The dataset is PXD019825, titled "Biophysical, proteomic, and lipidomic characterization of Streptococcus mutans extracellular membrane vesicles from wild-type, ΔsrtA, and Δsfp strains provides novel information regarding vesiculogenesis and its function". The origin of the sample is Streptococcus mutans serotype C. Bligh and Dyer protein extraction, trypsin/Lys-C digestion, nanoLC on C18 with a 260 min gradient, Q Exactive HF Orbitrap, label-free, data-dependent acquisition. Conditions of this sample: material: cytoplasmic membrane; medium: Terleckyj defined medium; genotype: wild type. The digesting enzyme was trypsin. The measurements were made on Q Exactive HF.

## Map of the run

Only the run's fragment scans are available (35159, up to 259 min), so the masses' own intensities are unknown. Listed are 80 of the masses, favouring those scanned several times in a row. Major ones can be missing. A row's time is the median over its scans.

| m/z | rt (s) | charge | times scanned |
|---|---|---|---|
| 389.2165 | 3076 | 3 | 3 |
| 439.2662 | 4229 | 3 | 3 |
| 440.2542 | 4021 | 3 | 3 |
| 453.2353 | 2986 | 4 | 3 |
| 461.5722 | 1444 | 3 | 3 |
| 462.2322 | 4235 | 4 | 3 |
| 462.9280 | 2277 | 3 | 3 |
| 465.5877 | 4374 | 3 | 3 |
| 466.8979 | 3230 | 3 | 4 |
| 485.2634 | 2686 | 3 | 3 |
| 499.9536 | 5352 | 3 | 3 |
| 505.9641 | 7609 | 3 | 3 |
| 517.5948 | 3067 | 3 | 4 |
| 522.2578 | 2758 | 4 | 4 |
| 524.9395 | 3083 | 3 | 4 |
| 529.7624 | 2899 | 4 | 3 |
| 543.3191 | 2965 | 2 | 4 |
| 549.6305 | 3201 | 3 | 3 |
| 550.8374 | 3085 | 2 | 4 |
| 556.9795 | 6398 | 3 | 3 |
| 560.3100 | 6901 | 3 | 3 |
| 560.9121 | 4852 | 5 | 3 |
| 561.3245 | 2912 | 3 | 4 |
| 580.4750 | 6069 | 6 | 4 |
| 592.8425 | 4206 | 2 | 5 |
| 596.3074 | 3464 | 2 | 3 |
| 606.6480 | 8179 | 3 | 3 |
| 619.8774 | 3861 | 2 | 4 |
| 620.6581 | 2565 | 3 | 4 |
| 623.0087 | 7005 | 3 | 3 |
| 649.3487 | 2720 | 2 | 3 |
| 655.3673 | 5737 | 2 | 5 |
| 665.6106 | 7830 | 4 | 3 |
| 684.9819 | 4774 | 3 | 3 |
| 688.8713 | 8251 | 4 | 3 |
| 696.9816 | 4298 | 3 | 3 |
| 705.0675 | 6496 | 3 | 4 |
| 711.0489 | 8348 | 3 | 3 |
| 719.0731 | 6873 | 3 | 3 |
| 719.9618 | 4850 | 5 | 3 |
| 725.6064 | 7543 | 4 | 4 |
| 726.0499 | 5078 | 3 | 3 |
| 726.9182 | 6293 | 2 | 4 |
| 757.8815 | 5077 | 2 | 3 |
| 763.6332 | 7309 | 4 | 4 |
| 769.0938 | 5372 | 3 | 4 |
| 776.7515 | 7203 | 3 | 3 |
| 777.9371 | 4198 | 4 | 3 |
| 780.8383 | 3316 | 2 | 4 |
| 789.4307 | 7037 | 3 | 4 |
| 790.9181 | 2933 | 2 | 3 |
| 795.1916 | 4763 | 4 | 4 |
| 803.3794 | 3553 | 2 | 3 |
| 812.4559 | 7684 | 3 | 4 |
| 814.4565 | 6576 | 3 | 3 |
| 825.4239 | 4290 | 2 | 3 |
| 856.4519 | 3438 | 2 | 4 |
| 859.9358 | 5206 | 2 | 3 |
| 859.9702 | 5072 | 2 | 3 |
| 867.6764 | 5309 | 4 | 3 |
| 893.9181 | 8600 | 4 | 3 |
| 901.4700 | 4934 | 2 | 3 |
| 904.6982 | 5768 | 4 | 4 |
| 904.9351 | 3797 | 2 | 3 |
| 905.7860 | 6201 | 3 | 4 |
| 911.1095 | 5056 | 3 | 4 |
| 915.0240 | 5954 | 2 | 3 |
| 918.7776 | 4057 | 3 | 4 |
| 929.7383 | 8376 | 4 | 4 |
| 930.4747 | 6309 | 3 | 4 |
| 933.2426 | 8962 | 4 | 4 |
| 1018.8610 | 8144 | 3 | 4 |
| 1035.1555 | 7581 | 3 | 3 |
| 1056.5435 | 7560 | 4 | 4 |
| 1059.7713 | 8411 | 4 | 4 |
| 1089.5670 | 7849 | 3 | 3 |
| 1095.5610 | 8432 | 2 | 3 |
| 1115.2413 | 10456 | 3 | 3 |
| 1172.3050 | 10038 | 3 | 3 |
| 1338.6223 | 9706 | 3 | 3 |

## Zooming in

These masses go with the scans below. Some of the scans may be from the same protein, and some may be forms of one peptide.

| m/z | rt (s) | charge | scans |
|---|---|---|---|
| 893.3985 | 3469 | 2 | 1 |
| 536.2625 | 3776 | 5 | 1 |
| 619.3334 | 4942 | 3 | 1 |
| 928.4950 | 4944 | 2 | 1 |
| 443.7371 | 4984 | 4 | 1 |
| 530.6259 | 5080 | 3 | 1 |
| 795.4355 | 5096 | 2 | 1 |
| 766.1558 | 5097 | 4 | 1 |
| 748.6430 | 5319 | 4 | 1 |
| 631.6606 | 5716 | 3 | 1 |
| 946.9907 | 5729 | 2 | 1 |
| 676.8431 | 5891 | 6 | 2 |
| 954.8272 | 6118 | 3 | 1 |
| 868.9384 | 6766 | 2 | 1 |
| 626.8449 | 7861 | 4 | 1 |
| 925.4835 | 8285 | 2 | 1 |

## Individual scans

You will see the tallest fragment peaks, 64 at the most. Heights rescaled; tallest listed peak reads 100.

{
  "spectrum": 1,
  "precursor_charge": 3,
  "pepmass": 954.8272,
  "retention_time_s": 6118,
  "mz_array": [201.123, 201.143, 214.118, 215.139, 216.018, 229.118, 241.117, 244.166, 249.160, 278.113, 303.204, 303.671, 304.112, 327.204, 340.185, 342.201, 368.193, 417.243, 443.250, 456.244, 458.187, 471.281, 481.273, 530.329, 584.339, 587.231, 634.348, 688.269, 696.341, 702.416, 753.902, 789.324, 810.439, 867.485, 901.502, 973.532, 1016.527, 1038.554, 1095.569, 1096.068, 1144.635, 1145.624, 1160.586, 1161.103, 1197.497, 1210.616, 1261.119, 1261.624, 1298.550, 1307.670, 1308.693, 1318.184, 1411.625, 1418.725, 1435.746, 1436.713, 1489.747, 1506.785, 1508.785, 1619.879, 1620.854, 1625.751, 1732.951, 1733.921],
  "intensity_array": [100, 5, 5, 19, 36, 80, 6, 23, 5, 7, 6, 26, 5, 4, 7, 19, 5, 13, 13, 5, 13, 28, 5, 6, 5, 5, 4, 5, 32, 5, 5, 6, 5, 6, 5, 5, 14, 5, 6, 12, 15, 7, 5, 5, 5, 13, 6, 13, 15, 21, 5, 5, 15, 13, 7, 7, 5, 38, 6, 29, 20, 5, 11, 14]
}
Interpreted peaks: 303.204: y3+; 417.243: y4+; 530.329: y5+; 702.416: y7+; 901.502: y9+; 1016.527: y10+; 1144.635: y11+; 1307.670: y12+; 1435.746: y13+; 1506.785: y14+; 753.902: y14++; 1619.879: y15+; 810.439: y15++; 1732.951: y16+; 973.532: y18++; 1095.569: y20++; 1210.616: y22++; 1261.119: y23++; 229.118: b2+; 342.201: b3+; 443.250: b4+; 584.339: y6-NH3+; 1418.725: y13-NH3+; 1489.747: y14-NH3+; 1308.693: y24-H2O++; 201.123: a2+; 214.118: int. NV; 215.139: int. LT; 327.204: int. NVI; 456.244: int. ENVI; 458.187: int. DENV; 1096.068: y20++ 13C; 1261.624: y23++ 13C
Shortlist:
1. DILTTEDENVIIAQYKDQATALNGVK - very high

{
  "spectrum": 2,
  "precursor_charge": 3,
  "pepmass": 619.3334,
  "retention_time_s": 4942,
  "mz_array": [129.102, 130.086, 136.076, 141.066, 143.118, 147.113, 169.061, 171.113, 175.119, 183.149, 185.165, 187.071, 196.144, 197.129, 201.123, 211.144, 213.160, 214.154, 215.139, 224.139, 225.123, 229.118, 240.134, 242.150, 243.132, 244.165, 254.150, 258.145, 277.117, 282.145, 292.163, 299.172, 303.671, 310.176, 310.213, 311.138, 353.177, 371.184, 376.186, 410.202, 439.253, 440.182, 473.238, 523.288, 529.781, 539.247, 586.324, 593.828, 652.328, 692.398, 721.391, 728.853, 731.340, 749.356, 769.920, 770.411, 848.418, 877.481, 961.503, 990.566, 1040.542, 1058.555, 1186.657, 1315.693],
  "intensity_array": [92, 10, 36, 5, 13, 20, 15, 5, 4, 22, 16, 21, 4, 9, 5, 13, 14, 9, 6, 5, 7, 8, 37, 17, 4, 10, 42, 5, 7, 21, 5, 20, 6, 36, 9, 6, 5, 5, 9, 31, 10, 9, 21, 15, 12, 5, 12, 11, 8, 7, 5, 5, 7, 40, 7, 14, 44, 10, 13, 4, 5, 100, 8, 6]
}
Interpreted peaks: 147.113: y1+; 310.176: y2+; 473.238: y3+; 749.356: y5+; 848.418: y6+; 961.503: y7+; 1058.555: y8+; 529.781: y8++; 1186.657: y9+; 593.828: y9++; 1315.693: y10+; 187.071: b2+; 129.102: y1-H2O+; 130.086: y1-NH3+; 292.163: y2-H2O+; 731.340: y5-H2O+; 1040.542: y8-H2O+; 769.920: y12-H2O++; 770.411: y12-NH3++; 169.061: b2-H2O+; 282.145: b3-H2O+; 410.202: b4-H2O+; 523.288: b5-H2O+; 652.328: b6-H2O+; 877.481: b8-H2O+; 990.566: b9-H2O+; 143.118: int. GI-CO; 171.113: int. GI; 183.149: int. PI-CO; 185.165: int. IV-CO; 201.123: int. VE-CO; 211.144: int. PI; 213.160: int. IV; 214.154: int. IQ-CO; 215.139: int. LE-CO; 225.123: int. LE-H2O; 229.118: int. VE; 240.134: int. EK-H2O; 242.150: int. IQ; 243.132: int. LE; 258.145: int. EK; 277.117: int. EF; 299.172: int. GIQ; 310.213: int. PIV; 311.138: int. FY; 376.186: int. VEF; 439.253: int. PIVE; 440.182: int. EFY; 539.247: int. VEFY; 586.324: int. PIVEF; 136.076: immonium Y
Shortlist:
1. EGIQLEKPIVEFYYK - very high

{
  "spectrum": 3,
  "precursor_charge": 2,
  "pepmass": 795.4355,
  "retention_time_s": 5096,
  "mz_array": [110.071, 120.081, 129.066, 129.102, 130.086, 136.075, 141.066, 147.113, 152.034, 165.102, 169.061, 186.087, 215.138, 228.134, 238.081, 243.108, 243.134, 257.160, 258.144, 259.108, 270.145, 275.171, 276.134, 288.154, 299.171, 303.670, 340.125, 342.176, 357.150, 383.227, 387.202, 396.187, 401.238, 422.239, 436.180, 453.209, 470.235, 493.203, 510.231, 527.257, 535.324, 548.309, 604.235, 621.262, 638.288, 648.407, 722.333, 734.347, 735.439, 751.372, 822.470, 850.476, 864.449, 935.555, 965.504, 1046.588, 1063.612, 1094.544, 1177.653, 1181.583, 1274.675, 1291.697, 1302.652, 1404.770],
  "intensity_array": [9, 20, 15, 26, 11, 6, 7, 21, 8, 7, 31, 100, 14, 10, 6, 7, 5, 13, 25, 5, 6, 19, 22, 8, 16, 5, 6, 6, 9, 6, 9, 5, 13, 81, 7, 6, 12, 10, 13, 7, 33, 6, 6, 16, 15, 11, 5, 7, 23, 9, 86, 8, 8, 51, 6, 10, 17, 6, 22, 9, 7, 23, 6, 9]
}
Interpreted peaks: 147.113: y1+; 275.171: y2+; 422.239: y3+; 535.324: y4+; 648.407: y5+; 735.439: y6+; 822.470: y7+; 935.555: y8+; 1063.612: y9+; 1177.653: y10+; 1291.697: y11+; 1404.770: y12+; 186.087: b2+; 299.171: b3+; 527.257: b5+; 129.102: y1-H2O+; 130.086: y1-NH3+; 257.160: y2-H2O+; 258.144: y2-NH3+; 1046.588: y9-NH3+; 1274.675: y11-NH3+; 169.061: b2-NH3+; 396.187: b4-NH3+; 510.231: b5-NH3+; 638.288: b6-NH3+; 751.372: b7-NH3+; 228.134: int. LN; 243.108: int. NQ; 270.145: int. ISS-H2O; 276.134: int. FQ; 288.154: int. ISS; 342.176: int. LNN; 357.150: int. NNQ; 401.238: int. ISSL; 470.235: int. QLNN; 120.081: immonium F
Shortlist:
1. GQLNNQISSLIFQK - very high
Probably co-isolated: EIFKNDPYKLELIEEHSEDAGGLTIYR [z=4] - 243.134: b2+; 850.476: y8+; 965.504: y9+; 1094.544: y10+; 1181.583: y11+

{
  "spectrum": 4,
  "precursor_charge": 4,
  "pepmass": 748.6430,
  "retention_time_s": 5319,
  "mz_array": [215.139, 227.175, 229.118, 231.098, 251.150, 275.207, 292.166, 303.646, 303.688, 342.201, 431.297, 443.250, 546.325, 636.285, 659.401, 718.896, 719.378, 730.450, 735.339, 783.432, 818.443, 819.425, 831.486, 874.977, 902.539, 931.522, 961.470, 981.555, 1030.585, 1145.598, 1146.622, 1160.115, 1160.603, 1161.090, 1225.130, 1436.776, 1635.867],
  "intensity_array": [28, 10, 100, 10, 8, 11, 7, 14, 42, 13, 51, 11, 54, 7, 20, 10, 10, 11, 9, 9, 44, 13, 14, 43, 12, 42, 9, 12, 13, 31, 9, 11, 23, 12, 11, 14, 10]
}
Against scan 1, the neutral mass is about 129.08 Da heavier. The peaks in common include scan 1's b2+, b3+ and b4+. Shifted by that mass: that scan's y4+ to 546.325 (y5+ here), y5+ to 659.401 (y6+ here), y7+ to 831.486 (y8+ here), y9+ to 1030.585 (y10+ here), y10+ to 1145.598 (y11+ here).
Interpreted peaks: 275.207: y2+; 431.297: y4+; 546.325: y5+; 659.401: y6+; 730.450: y7+; 831.486: y8+; 902.539: y9+; 1030.585: y10+; 1145.598: y11+; 1436.776: y13+; 718.896: y13++; 1635.867: y15+; 818.443: y15++; 874.977: y16++; 931.522: y17++; 1160.115: y21++; 229.118: b2+; 342.201: b3+; 443.250: b4+; 215.139: int. LT; 227.175: int. IL; 231.098: int. TE; 292.166: int. YK
Shortlist:
1. DILTTEDENVIIAQYKDQATALN(+0.98)GVKK - very high

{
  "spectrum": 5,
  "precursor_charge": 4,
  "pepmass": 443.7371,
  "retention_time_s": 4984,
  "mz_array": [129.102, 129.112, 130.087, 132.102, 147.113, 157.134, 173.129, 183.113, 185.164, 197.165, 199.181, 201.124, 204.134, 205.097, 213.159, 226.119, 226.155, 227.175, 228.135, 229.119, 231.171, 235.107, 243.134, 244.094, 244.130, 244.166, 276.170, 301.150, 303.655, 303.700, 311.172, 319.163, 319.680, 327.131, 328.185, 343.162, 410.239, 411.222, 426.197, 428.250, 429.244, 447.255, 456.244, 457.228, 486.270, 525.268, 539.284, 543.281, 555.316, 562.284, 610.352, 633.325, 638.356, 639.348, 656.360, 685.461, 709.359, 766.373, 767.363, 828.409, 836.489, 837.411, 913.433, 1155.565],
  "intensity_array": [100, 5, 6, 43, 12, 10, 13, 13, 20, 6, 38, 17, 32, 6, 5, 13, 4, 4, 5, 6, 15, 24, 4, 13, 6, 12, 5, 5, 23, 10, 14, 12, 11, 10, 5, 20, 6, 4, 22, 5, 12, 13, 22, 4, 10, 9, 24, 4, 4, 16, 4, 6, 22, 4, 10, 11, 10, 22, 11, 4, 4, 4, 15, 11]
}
Interpreted peaks: 147.113: y1+; 204.134: y2+; 319.163: y3+; 447.255: y4+; 562.284: y5+; 709.359: y6+; 766.373: y7+; 913.433: y8+; 457.228: y8++; 1155.565: y10+; 227.175: b2+; 129.102: y1-H2O+; 130.087: y1-NH3+; 301.150: y3-H2O+; 429.244: y4-H2O+; 633.325: y11-H2O++; 199.181: a2+
Shortlist:
1. LIDFKLEFGFDKDGK - very high

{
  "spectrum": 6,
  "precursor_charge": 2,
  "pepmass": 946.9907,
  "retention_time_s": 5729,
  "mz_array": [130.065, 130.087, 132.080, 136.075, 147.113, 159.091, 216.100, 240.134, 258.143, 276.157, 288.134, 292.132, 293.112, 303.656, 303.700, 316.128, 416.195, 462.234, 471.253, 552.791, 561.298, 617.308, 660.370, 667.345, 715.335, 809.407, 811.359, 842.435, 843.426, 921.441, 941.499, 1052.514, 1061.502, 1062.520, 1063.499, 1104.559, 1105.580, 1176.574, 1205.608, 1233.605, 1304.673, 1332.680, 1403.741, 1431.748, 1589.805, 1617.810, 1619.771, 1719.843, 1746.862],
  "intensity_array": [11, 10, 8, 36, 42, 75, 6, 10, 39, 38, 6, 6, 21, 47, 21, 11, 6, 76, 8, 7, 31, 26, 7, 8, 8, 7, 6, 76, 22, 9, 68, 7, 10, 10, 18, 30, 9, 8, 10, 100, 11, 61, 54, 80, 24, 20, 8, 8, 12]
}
Interpreted peaks: 147.113: y1+; 276.157: y2+; 462.234: y3+; 561.298: y4+; 660.370: y5+; 842.435: b8+; 941.499: b9+; 471.253: b9++; 1104.559: b10+; 552.791: b10++; 1233.605: b11+; 617.308: b11++; 1332.680: b12+; 1431.748: b13+; 1617.810: b14+; 809.407: b14++; 1746.862: b15+; 130.087: y1-NH3+; 258.143: y2-H2O+; 1719.843: y15-NH3+; 1205.608: a11+; 1304.673: a12+; 1403.741: a13+; 288.134: int. WE-CO; 293.112: int. YE; 316.128: int. WE; 136.075: immonium Y; 159.091: immonium W
Shortlist:
1. RGLGELTDVYEVVWEK - very high

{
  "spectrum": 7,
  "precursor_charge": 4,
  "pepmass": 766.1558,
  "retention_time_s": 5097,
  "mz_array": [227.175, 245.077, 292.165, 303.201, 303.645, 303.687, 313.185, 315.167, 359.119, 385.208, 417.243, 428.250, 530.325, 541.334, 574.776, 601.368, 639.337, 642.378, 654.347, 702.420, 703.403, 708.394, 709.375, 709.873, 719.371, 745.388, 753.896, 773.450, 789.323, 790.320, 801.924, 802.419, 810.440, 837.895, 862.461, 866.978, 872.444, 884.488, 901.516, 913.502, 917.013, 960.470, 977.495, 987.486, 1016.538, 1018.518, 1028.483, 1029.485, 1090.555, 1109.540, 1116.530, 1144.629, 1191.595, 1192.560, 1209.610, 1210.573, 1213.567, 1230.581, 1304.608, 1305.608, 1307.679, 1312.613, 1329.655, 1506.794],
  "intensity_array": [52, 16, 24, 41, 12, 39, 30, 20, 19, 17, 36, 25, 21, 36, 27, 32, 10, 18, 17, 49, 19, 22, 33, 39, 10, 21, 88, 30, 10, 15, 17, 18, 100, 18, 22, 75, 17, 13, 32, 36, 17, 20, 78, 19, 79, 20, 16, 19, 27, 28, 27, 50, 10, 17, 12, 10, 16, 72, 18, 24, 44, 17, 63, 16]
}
Compared with scan 1, the neutral mass is about 199.13 Da heavier. Recurring here: scan 1's y7+, y9+, y10+, y11+, y12+, y14+, y14++ and y15++. Moved by the same mass: that scan's b2+ to 428.250 (b4+ here), b3+ to 541.334 (b5+ here), b4+ to 642.378 (b6+ here).
Interpreted peaks: 303.201: y3+; 417.243: y4+; 530.325: y5+; 601.368: y6+; 702.420: y7+; 773.450: y8+; 901.516: y9+; 1016.538: y10+; 1144.629: y11+; 1307.679: y12+; 654.347: y12++; 1506.794: y14+; 753.896: y14++; 810.440: y15++; 866.978: y16++; 315.167: b3+; 428.250: b4+; 541.334: b5+; 642.378: b6+; 987.486: b9+; 1116.530: b10+; 1230.581: b11+; 1329.655: b12+; 884.488: y9-NH3+; 709.375: y13-H2O++; 709.873: y13-NH3++; 745.388: y14-NH3++; 801.924: y15-NH3++; 313.185: b6-NH3++; 1213.567: b11-NH3+; 1312.613: b12-NH3+; 227.175: int. IL; 245.077: int. ED; 292.165: int. YK; 359.119: int. DEN; 802.419: y15-NH3++ 13C
Shortlist:
1. AKDILTTEDENVIIAQYKDQATALNGVK - very high

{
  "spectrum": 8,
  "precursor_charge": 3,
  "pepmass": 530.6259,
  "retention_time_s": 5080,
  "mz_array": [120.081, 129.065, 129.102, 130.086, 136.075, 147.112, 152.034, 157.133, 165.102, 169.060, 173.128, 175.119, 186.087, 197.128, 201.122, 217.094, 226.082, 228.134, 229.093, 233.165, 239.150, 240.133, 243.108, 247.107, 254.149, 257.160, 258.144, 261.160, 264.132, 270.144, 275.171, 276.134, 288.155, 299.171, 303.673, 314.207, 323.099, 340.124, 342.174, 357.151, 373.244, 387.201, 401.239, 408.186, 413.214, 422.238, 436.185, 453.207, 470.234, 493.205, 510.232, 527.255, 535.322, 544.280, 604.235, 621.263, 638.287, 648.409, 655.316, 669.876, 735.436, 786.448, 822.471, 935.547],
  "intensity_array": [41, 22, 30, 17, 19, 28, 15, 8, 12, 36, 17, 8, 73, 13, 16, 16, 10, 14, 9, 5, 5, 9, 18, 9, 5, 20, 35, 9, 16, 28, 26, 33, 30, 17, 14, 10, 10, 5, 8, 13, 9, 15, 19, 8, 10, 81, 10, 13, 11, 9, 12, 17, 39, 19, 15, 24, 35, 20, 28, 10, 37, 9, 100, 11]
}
The same neutral mass as scan 3, at another charge and at about the same time. Shared peaks include scan 3's y1+, y2+, y3+, y4+, y5+, y6+, y7+ and y8+.
Interpreted peaks: 147.112: y1+; 275.171: y2+; 422.238: y3+; 535.322: y4+; 648.409: y5+; 735.436: y6+; 822.471: y7+; 935.547: y8+; 186.087: b2+; 299.171: b3+; 413.214: b4+; 527.255: b5+; 655.316: b6+; 129.102: y1-H2O+; 130.086: y1-NH3+; 257.160: y2-H2O+; 258.144: y2-NH3+; 169.060: b2-NH3+; 510.232: b5-NH3+; 638.287: b6-NH3+; 173.128: int. IS-CO; 201.122: int. IS; 228.134: int. LN; 229.093: int. NN; 233.165: int. IF-CO; 243.108: int. NQ; 261.160: int. IF; 270.144: int. ISS-H2O; 276.134: int. FQ; 288.155: int. ISS; 314.207: int. SLI; 342.174: int. LNN; 357.151: int. NNQ; 401.239: int. ISSL; 470.234: int. QLNN; 120.081: immonium F
Shortlist:
1. GQLNNQISSLIFQK - very high

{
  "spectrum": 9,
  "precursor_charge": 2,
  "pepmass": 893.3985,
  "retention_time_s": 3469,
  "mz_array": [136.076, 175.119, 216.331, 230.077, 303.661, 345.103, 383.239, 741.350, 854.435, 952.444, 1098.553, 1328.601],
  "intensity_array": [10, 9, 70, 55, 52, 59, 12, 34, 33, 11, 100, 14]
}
Interpreted peaks: 383.239: y3+; 741.350: y6+; 854.435: y7+; 1098.553: y9+; 1328.601: y11+; 230.077: b2+; 345.103: b3+
Shortlist:
1. NDDLDDPFINDEHVK - very high

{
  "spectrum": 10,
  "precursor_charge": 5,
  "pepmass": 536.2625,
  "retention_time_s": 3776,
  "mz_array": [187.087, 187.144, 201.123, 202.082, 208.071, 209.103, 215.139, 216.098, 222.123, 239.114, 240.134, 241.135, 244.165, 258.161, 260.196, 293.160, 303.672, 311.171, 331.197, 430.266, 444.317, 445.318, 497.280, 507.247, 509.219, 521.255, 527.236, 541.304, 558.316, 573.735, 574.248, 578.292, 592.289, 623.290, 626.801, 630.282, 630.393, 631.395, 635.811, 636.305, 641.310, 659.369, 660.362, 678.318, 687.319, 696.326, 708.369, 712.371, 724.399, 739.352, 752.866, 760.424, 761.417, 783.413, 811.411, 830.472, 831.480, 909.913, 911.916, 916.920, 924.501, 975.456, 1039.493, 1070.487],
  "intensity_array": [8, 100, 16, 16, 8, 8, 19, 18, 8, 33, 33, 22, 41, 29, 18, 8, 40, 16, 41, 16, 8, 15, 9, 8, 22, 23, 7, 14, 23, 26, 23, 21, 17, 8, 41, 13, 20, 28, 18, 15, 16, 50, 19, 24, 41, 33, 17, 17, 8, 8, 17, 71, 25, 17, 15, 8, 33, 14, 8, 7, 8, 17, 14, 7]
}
Interpreted peaks: no ion series assigned
Shortlist: unknown

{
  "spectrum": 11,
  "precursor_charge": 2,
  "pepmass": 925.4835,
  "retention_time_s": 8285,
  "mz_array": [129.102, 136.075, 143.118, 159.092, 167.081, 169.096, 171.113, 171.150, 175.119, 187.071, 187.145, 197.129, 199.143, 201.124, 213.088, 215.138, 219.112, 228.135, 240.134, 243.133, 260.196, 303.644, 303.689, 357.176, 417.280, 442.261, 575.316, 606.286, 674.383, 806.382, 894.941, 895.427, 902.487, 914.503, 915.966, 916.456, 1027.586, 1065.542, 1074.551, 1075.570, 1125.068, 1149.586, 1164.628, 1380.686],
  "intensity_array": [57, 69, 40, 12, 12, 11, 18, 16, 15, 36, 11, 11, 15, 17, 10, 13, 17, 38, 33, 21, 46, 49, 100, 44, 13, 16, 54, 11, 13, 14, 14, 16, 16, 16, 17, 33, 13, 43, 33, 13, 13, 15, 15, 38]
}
Interpreted peaks: 260.196: y2+; 575.316: y4+; 674.383: y5+; 902.487: y7+; 1065.542: y8+; 1164.628: y9+; 1380.686: y11+; 171.113: b2+; 228.135: b3+; 357.176: b4+; 143.118: a2+; 136.075: immonium Y; 159.092: immonium W
Shortlist:
1. GLGELTDVYEVVWEKL - very high

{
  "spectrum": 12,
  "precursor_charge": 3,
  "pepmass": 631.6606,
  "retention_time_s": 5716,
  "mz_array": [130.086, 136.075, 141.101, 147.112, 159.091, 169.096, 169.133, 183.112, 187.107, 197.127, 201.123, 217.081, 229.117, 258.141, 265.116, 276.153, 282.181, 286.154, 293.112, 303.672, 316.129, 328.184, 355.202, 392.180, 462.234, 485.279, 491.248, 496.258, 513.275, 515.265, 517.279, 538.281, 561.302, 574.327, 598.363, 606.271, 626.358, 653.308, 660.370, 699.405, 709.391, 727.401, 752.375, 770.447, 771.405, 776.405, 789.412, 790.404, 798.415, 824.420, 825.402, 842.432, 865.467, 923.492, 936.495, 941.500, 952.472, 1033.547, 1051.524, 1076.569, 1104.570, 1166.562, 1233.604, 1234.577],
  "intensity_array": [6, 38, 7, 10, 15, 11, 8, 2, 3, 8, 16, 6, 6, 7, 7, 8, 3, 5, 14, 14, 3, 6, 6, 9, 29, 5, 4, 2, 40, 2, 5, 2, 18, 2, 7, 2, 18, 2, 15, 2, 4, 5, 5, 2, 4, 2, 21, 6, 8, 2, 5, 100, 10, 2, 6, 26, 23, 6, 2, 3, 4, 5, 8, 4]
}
Same neutral mass as scan 6, at another charge and at about the same time. Shared peaks include that scan's b9+, b10+, b11+, y1+, y2+, y3+, y4+ and y5+.
Interpreted peaks: 147.112: y1+; 276.153: y2+; 462.234: y3+; 561.302: y4+; 660.370: y5+; 789.412: y6+; 952.472: y7+; 1051.524: y8+; 1166.562: y9+; 513.275: b5+; 626.358: b6+; 727.401: b7+; 842.432: b8+; 941.500: b9+; 1104.570: b10+; 1233.604: b11+; 130.086: y1-NH3+; 258.141: y2-H2O+; 771.405: y6-H2O+; 709.391: b7-H2O+; 355.202: b7-H2O++; 824.420: b8-H2O+; 825.402: b8-NH3+; 923.492: b9-H2O+; 485.279: a5+; 598.363: a6+; 1076.569: a10+; 201.123: int. EV-CO; 217.081: int. TD; 229.117: int. EV; 265.116: int. YE-CO; 286.154: int. VW; 293.112: int. YE; 316.129: int. WE; 328.184: int. EVV; 392.180: int. VYE; 491.248: int. VYEV; 136.075: immonium Y; 159.091: immonium W
Shortlist:
1. RGLGELTDVYEVVWEK - very high

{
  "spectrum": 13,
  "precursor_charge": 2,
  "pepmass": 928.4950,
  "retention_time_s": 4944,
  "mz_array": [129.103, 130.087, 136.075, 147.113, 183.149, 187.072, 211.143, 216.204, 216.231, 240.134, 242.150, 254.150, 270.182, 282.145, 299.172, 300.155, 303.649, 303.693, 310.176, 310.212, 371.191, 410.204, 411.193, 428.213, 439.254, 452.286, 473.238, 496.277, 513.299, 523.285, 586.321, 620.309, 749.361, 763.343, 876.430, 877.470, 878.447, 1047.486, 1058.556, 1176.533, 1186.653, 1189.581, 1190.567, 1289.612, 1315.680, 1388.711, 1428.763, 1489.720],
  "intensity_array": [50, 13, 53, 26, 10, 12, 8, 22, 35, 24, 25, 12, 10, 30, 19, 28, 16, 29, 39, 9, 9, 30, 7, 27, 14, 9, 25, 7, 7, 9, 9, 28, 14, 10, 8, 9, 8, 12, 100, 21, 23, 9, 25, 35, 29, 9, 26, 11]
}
The same neutral mass as scan 2, in a different charge state and at about the same time. Recurring here: scan 2's b2+, y1+, y2+, y3+, y8+, y9+ and y10+.
Interpreted peaks: 147.113: y1+; 310.176: y2+; 473.238: y3+; 620.309: y4+; 1058.556: y8+; 1186.653: y9+; 1315.680: y10+; 1428.763: y11+; 187.072: b2+; 300.155: b3+; 428.213: b4+; 129.103: y1-H2O+; 130.087: y1-NH3+; 282.145: b3-H2O+; 410.204: b4-H2O+; 411.193: b4-NH3+; 523.285: b5-H2O+; 877.470: b8-H2O+; 496.277: b9-NH3++; 183.149: int. PI-CO; 211.143: int. PI; 242.150: int. IQ; 299.172: int. GIQ; 310.212: int. PIV; 371.191: int. QLE; 439.254: int. PIVE; 586.321: int. PIVEF; 136.075: immonium Y
Shortlist:
1. EGIQLEKPIVEFYYK - very high

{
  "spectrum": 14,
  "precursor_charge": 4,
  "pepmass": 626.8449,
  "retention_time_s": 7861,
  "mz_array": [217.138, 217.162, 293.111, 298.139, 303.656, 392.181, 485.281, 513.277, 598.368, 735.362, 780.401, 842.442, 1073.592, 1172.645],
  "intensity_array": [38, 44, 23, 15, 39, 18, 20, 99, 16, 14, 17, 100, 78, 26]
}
Interpreted peaks: 1073.592: y8+; 1172.645: y9+; 513.277: b5+; 842.442: b8+; 485.281: a5+; 293.111: int. YE; 392.181: int. VYE
Shortlist:
1. RGLGELTDVYEVVWEKLQELK - low

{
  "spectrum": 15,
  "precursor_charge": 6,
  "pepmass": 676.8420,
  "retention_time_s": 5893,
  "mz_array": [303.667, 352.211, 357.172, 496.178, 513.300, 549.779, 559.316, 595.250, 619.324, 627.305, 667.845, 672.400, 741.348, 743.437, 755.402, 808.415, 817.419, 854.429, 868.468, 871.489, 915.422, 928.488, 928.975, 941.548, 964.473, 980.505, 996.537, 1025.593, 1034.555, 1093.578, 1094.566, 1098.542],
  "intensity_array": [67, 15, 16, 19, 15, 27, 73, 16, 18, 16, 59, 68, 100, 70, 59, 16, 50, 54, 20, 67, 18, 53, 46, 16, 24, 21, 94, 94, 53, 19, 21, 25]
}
Interpreted peaks: 627.305: y5+; 741.348: y6+; 854.429: y7+; 1098.542: y9+; 549.779: y9++
Shortlist:
1. FGVKEGIQLEKPIVEFYYKNDDLDDPFINDEHVK via the M+2 peak - low

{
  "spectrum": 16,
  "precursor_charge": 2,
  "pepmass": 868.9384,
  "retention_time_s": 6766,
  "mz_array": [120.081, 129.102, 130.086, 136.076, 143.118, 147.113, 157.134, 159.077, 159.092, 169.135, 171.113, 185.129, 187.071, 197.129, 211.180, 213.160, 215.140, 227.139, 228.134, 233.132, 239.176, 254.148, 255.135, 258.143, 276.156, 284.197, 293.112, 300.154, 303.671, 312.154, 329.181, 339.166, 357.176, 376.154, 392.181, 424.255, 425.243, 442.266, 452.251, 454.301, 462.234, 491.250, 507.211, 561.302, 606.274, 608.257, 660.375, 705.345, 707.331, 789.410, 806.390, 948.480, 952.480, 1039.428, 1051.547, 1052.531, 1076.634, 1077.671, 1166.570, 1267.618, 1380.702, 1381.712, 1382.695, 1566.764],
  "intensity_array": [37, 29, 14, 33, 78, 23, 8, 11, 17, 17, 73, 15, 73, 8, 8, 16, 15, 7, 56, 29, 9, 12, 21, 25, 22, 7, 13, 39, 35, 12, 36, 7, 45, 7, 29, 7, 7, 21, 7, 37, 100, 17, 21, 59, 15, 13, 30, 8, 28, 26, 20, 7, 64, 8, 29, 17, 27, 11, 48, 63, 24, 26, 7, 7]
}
Compared with scan 11, this peptide measures about 113.09 Da lighter. Recurring here: scan 11's b2+, b3+ and b4+. Shifted by that mass: that scan's y4+ to 462.234 (y3+ here), y5+ to 561.302 (y4+ here), y7+ to 789.410 (y6+ here), y9+ to 1051.547 (y8+ here), y11+ to 1267.618 (y10+ here).
Interpreted peaks: 147.113: y1+; 276.156: y2+; 462.234: y3+; 561.302: y4+; 660.375: y5+; 789.410: y6+; 952.480: y7+; 1051.547: y8+; 1166.570: y9+; 1267.618: y10+; 1380.702: y11+; 1566.764: y13+; 171.113: b2+; 228.134: b3+; 357.176: b4+; 129.102: y1-H2O+; 130.086: y1-NH3+; 258.143: y2-H2O+; 339.166: b4-H2O+; 452.251: b5-H2O+; 143.118: a2+; 329.181: a4+; 159.077: int. GE-CO; 187.071: int. GE; 197.129: int. LT-H2O; 215.140: int. LT; 293.112: int. YE; 300.154: int. LGE; 392.181: int. VYE; 491.250: int. VYEV; 507.211: int. DVYE; 136.076: immonium Y; 159.092: immonium W; 1381.712: y11+ 13C
Shortlist:
1. GLGELTDVYEVVWEK - very high

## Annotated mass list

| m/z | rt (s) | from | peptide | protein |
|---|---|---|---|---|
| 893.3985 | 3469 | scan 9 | NDDLDDPFINDEHVK | purC |
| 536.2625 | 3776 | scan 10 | unlabelled | - |
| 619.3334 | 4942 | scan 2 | EGIQLEKPIVEFYYK | purC |
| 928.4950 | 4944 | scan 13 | EGIQLEKPIVEFYYK | purC |
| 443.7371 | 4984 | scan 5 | LIDFKLEFGFDKDGK | purC |
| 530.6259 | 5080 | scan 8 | GQLNNQISSLIFQK | purC |
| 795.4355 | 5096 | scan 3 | GQLNNQISSLIFQK | purC |
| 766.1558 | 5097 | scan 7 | AKDILTTEDENVIIAQYKDQATALNGVK | purC |
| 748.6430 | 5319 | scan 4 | DILTTEDENVIIAQYKDQATALN(+0.98)GVKK | purC |
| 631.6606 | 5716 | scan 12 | RGLGELTDVYEVVWEK | purC |
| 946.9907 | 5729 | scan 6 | RGLGELTDVYEVVWEK | purC |
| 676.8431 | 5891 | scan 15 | FGVKEGIQLEKPIVEFYYKNDDLDDPFINDEHVK via the M+2 peak (uncertain) | purC, if the peptide is right |
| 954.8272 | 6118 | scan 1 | DILTTEDENVIIAQYKDQATALNGVK | purC |
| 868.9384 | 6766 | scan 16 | GLGELTDVYEVVWEK | purC |
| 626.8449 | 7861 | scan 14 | RGLGELTDVYEVVWEKLQELK (uncertain) | purC, if the peptide is right |
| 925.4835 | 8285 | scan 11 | GLGELTDVYEVVWEKL | purC |

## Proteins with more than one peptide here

- Scans 1, 2, 3, 4, 5, 6, 7, 8, 9, 11, 12, 13 and 16: 10 peptides of Phosphoribosylaminoimidazole-succinocarboxamide synthase (purC, Q8DWL6). These scans cover residues 11-39, 46-59, 108-137, 172-186 and 215-231 of its 235 residues. Scans 14 and 15 may belong here too.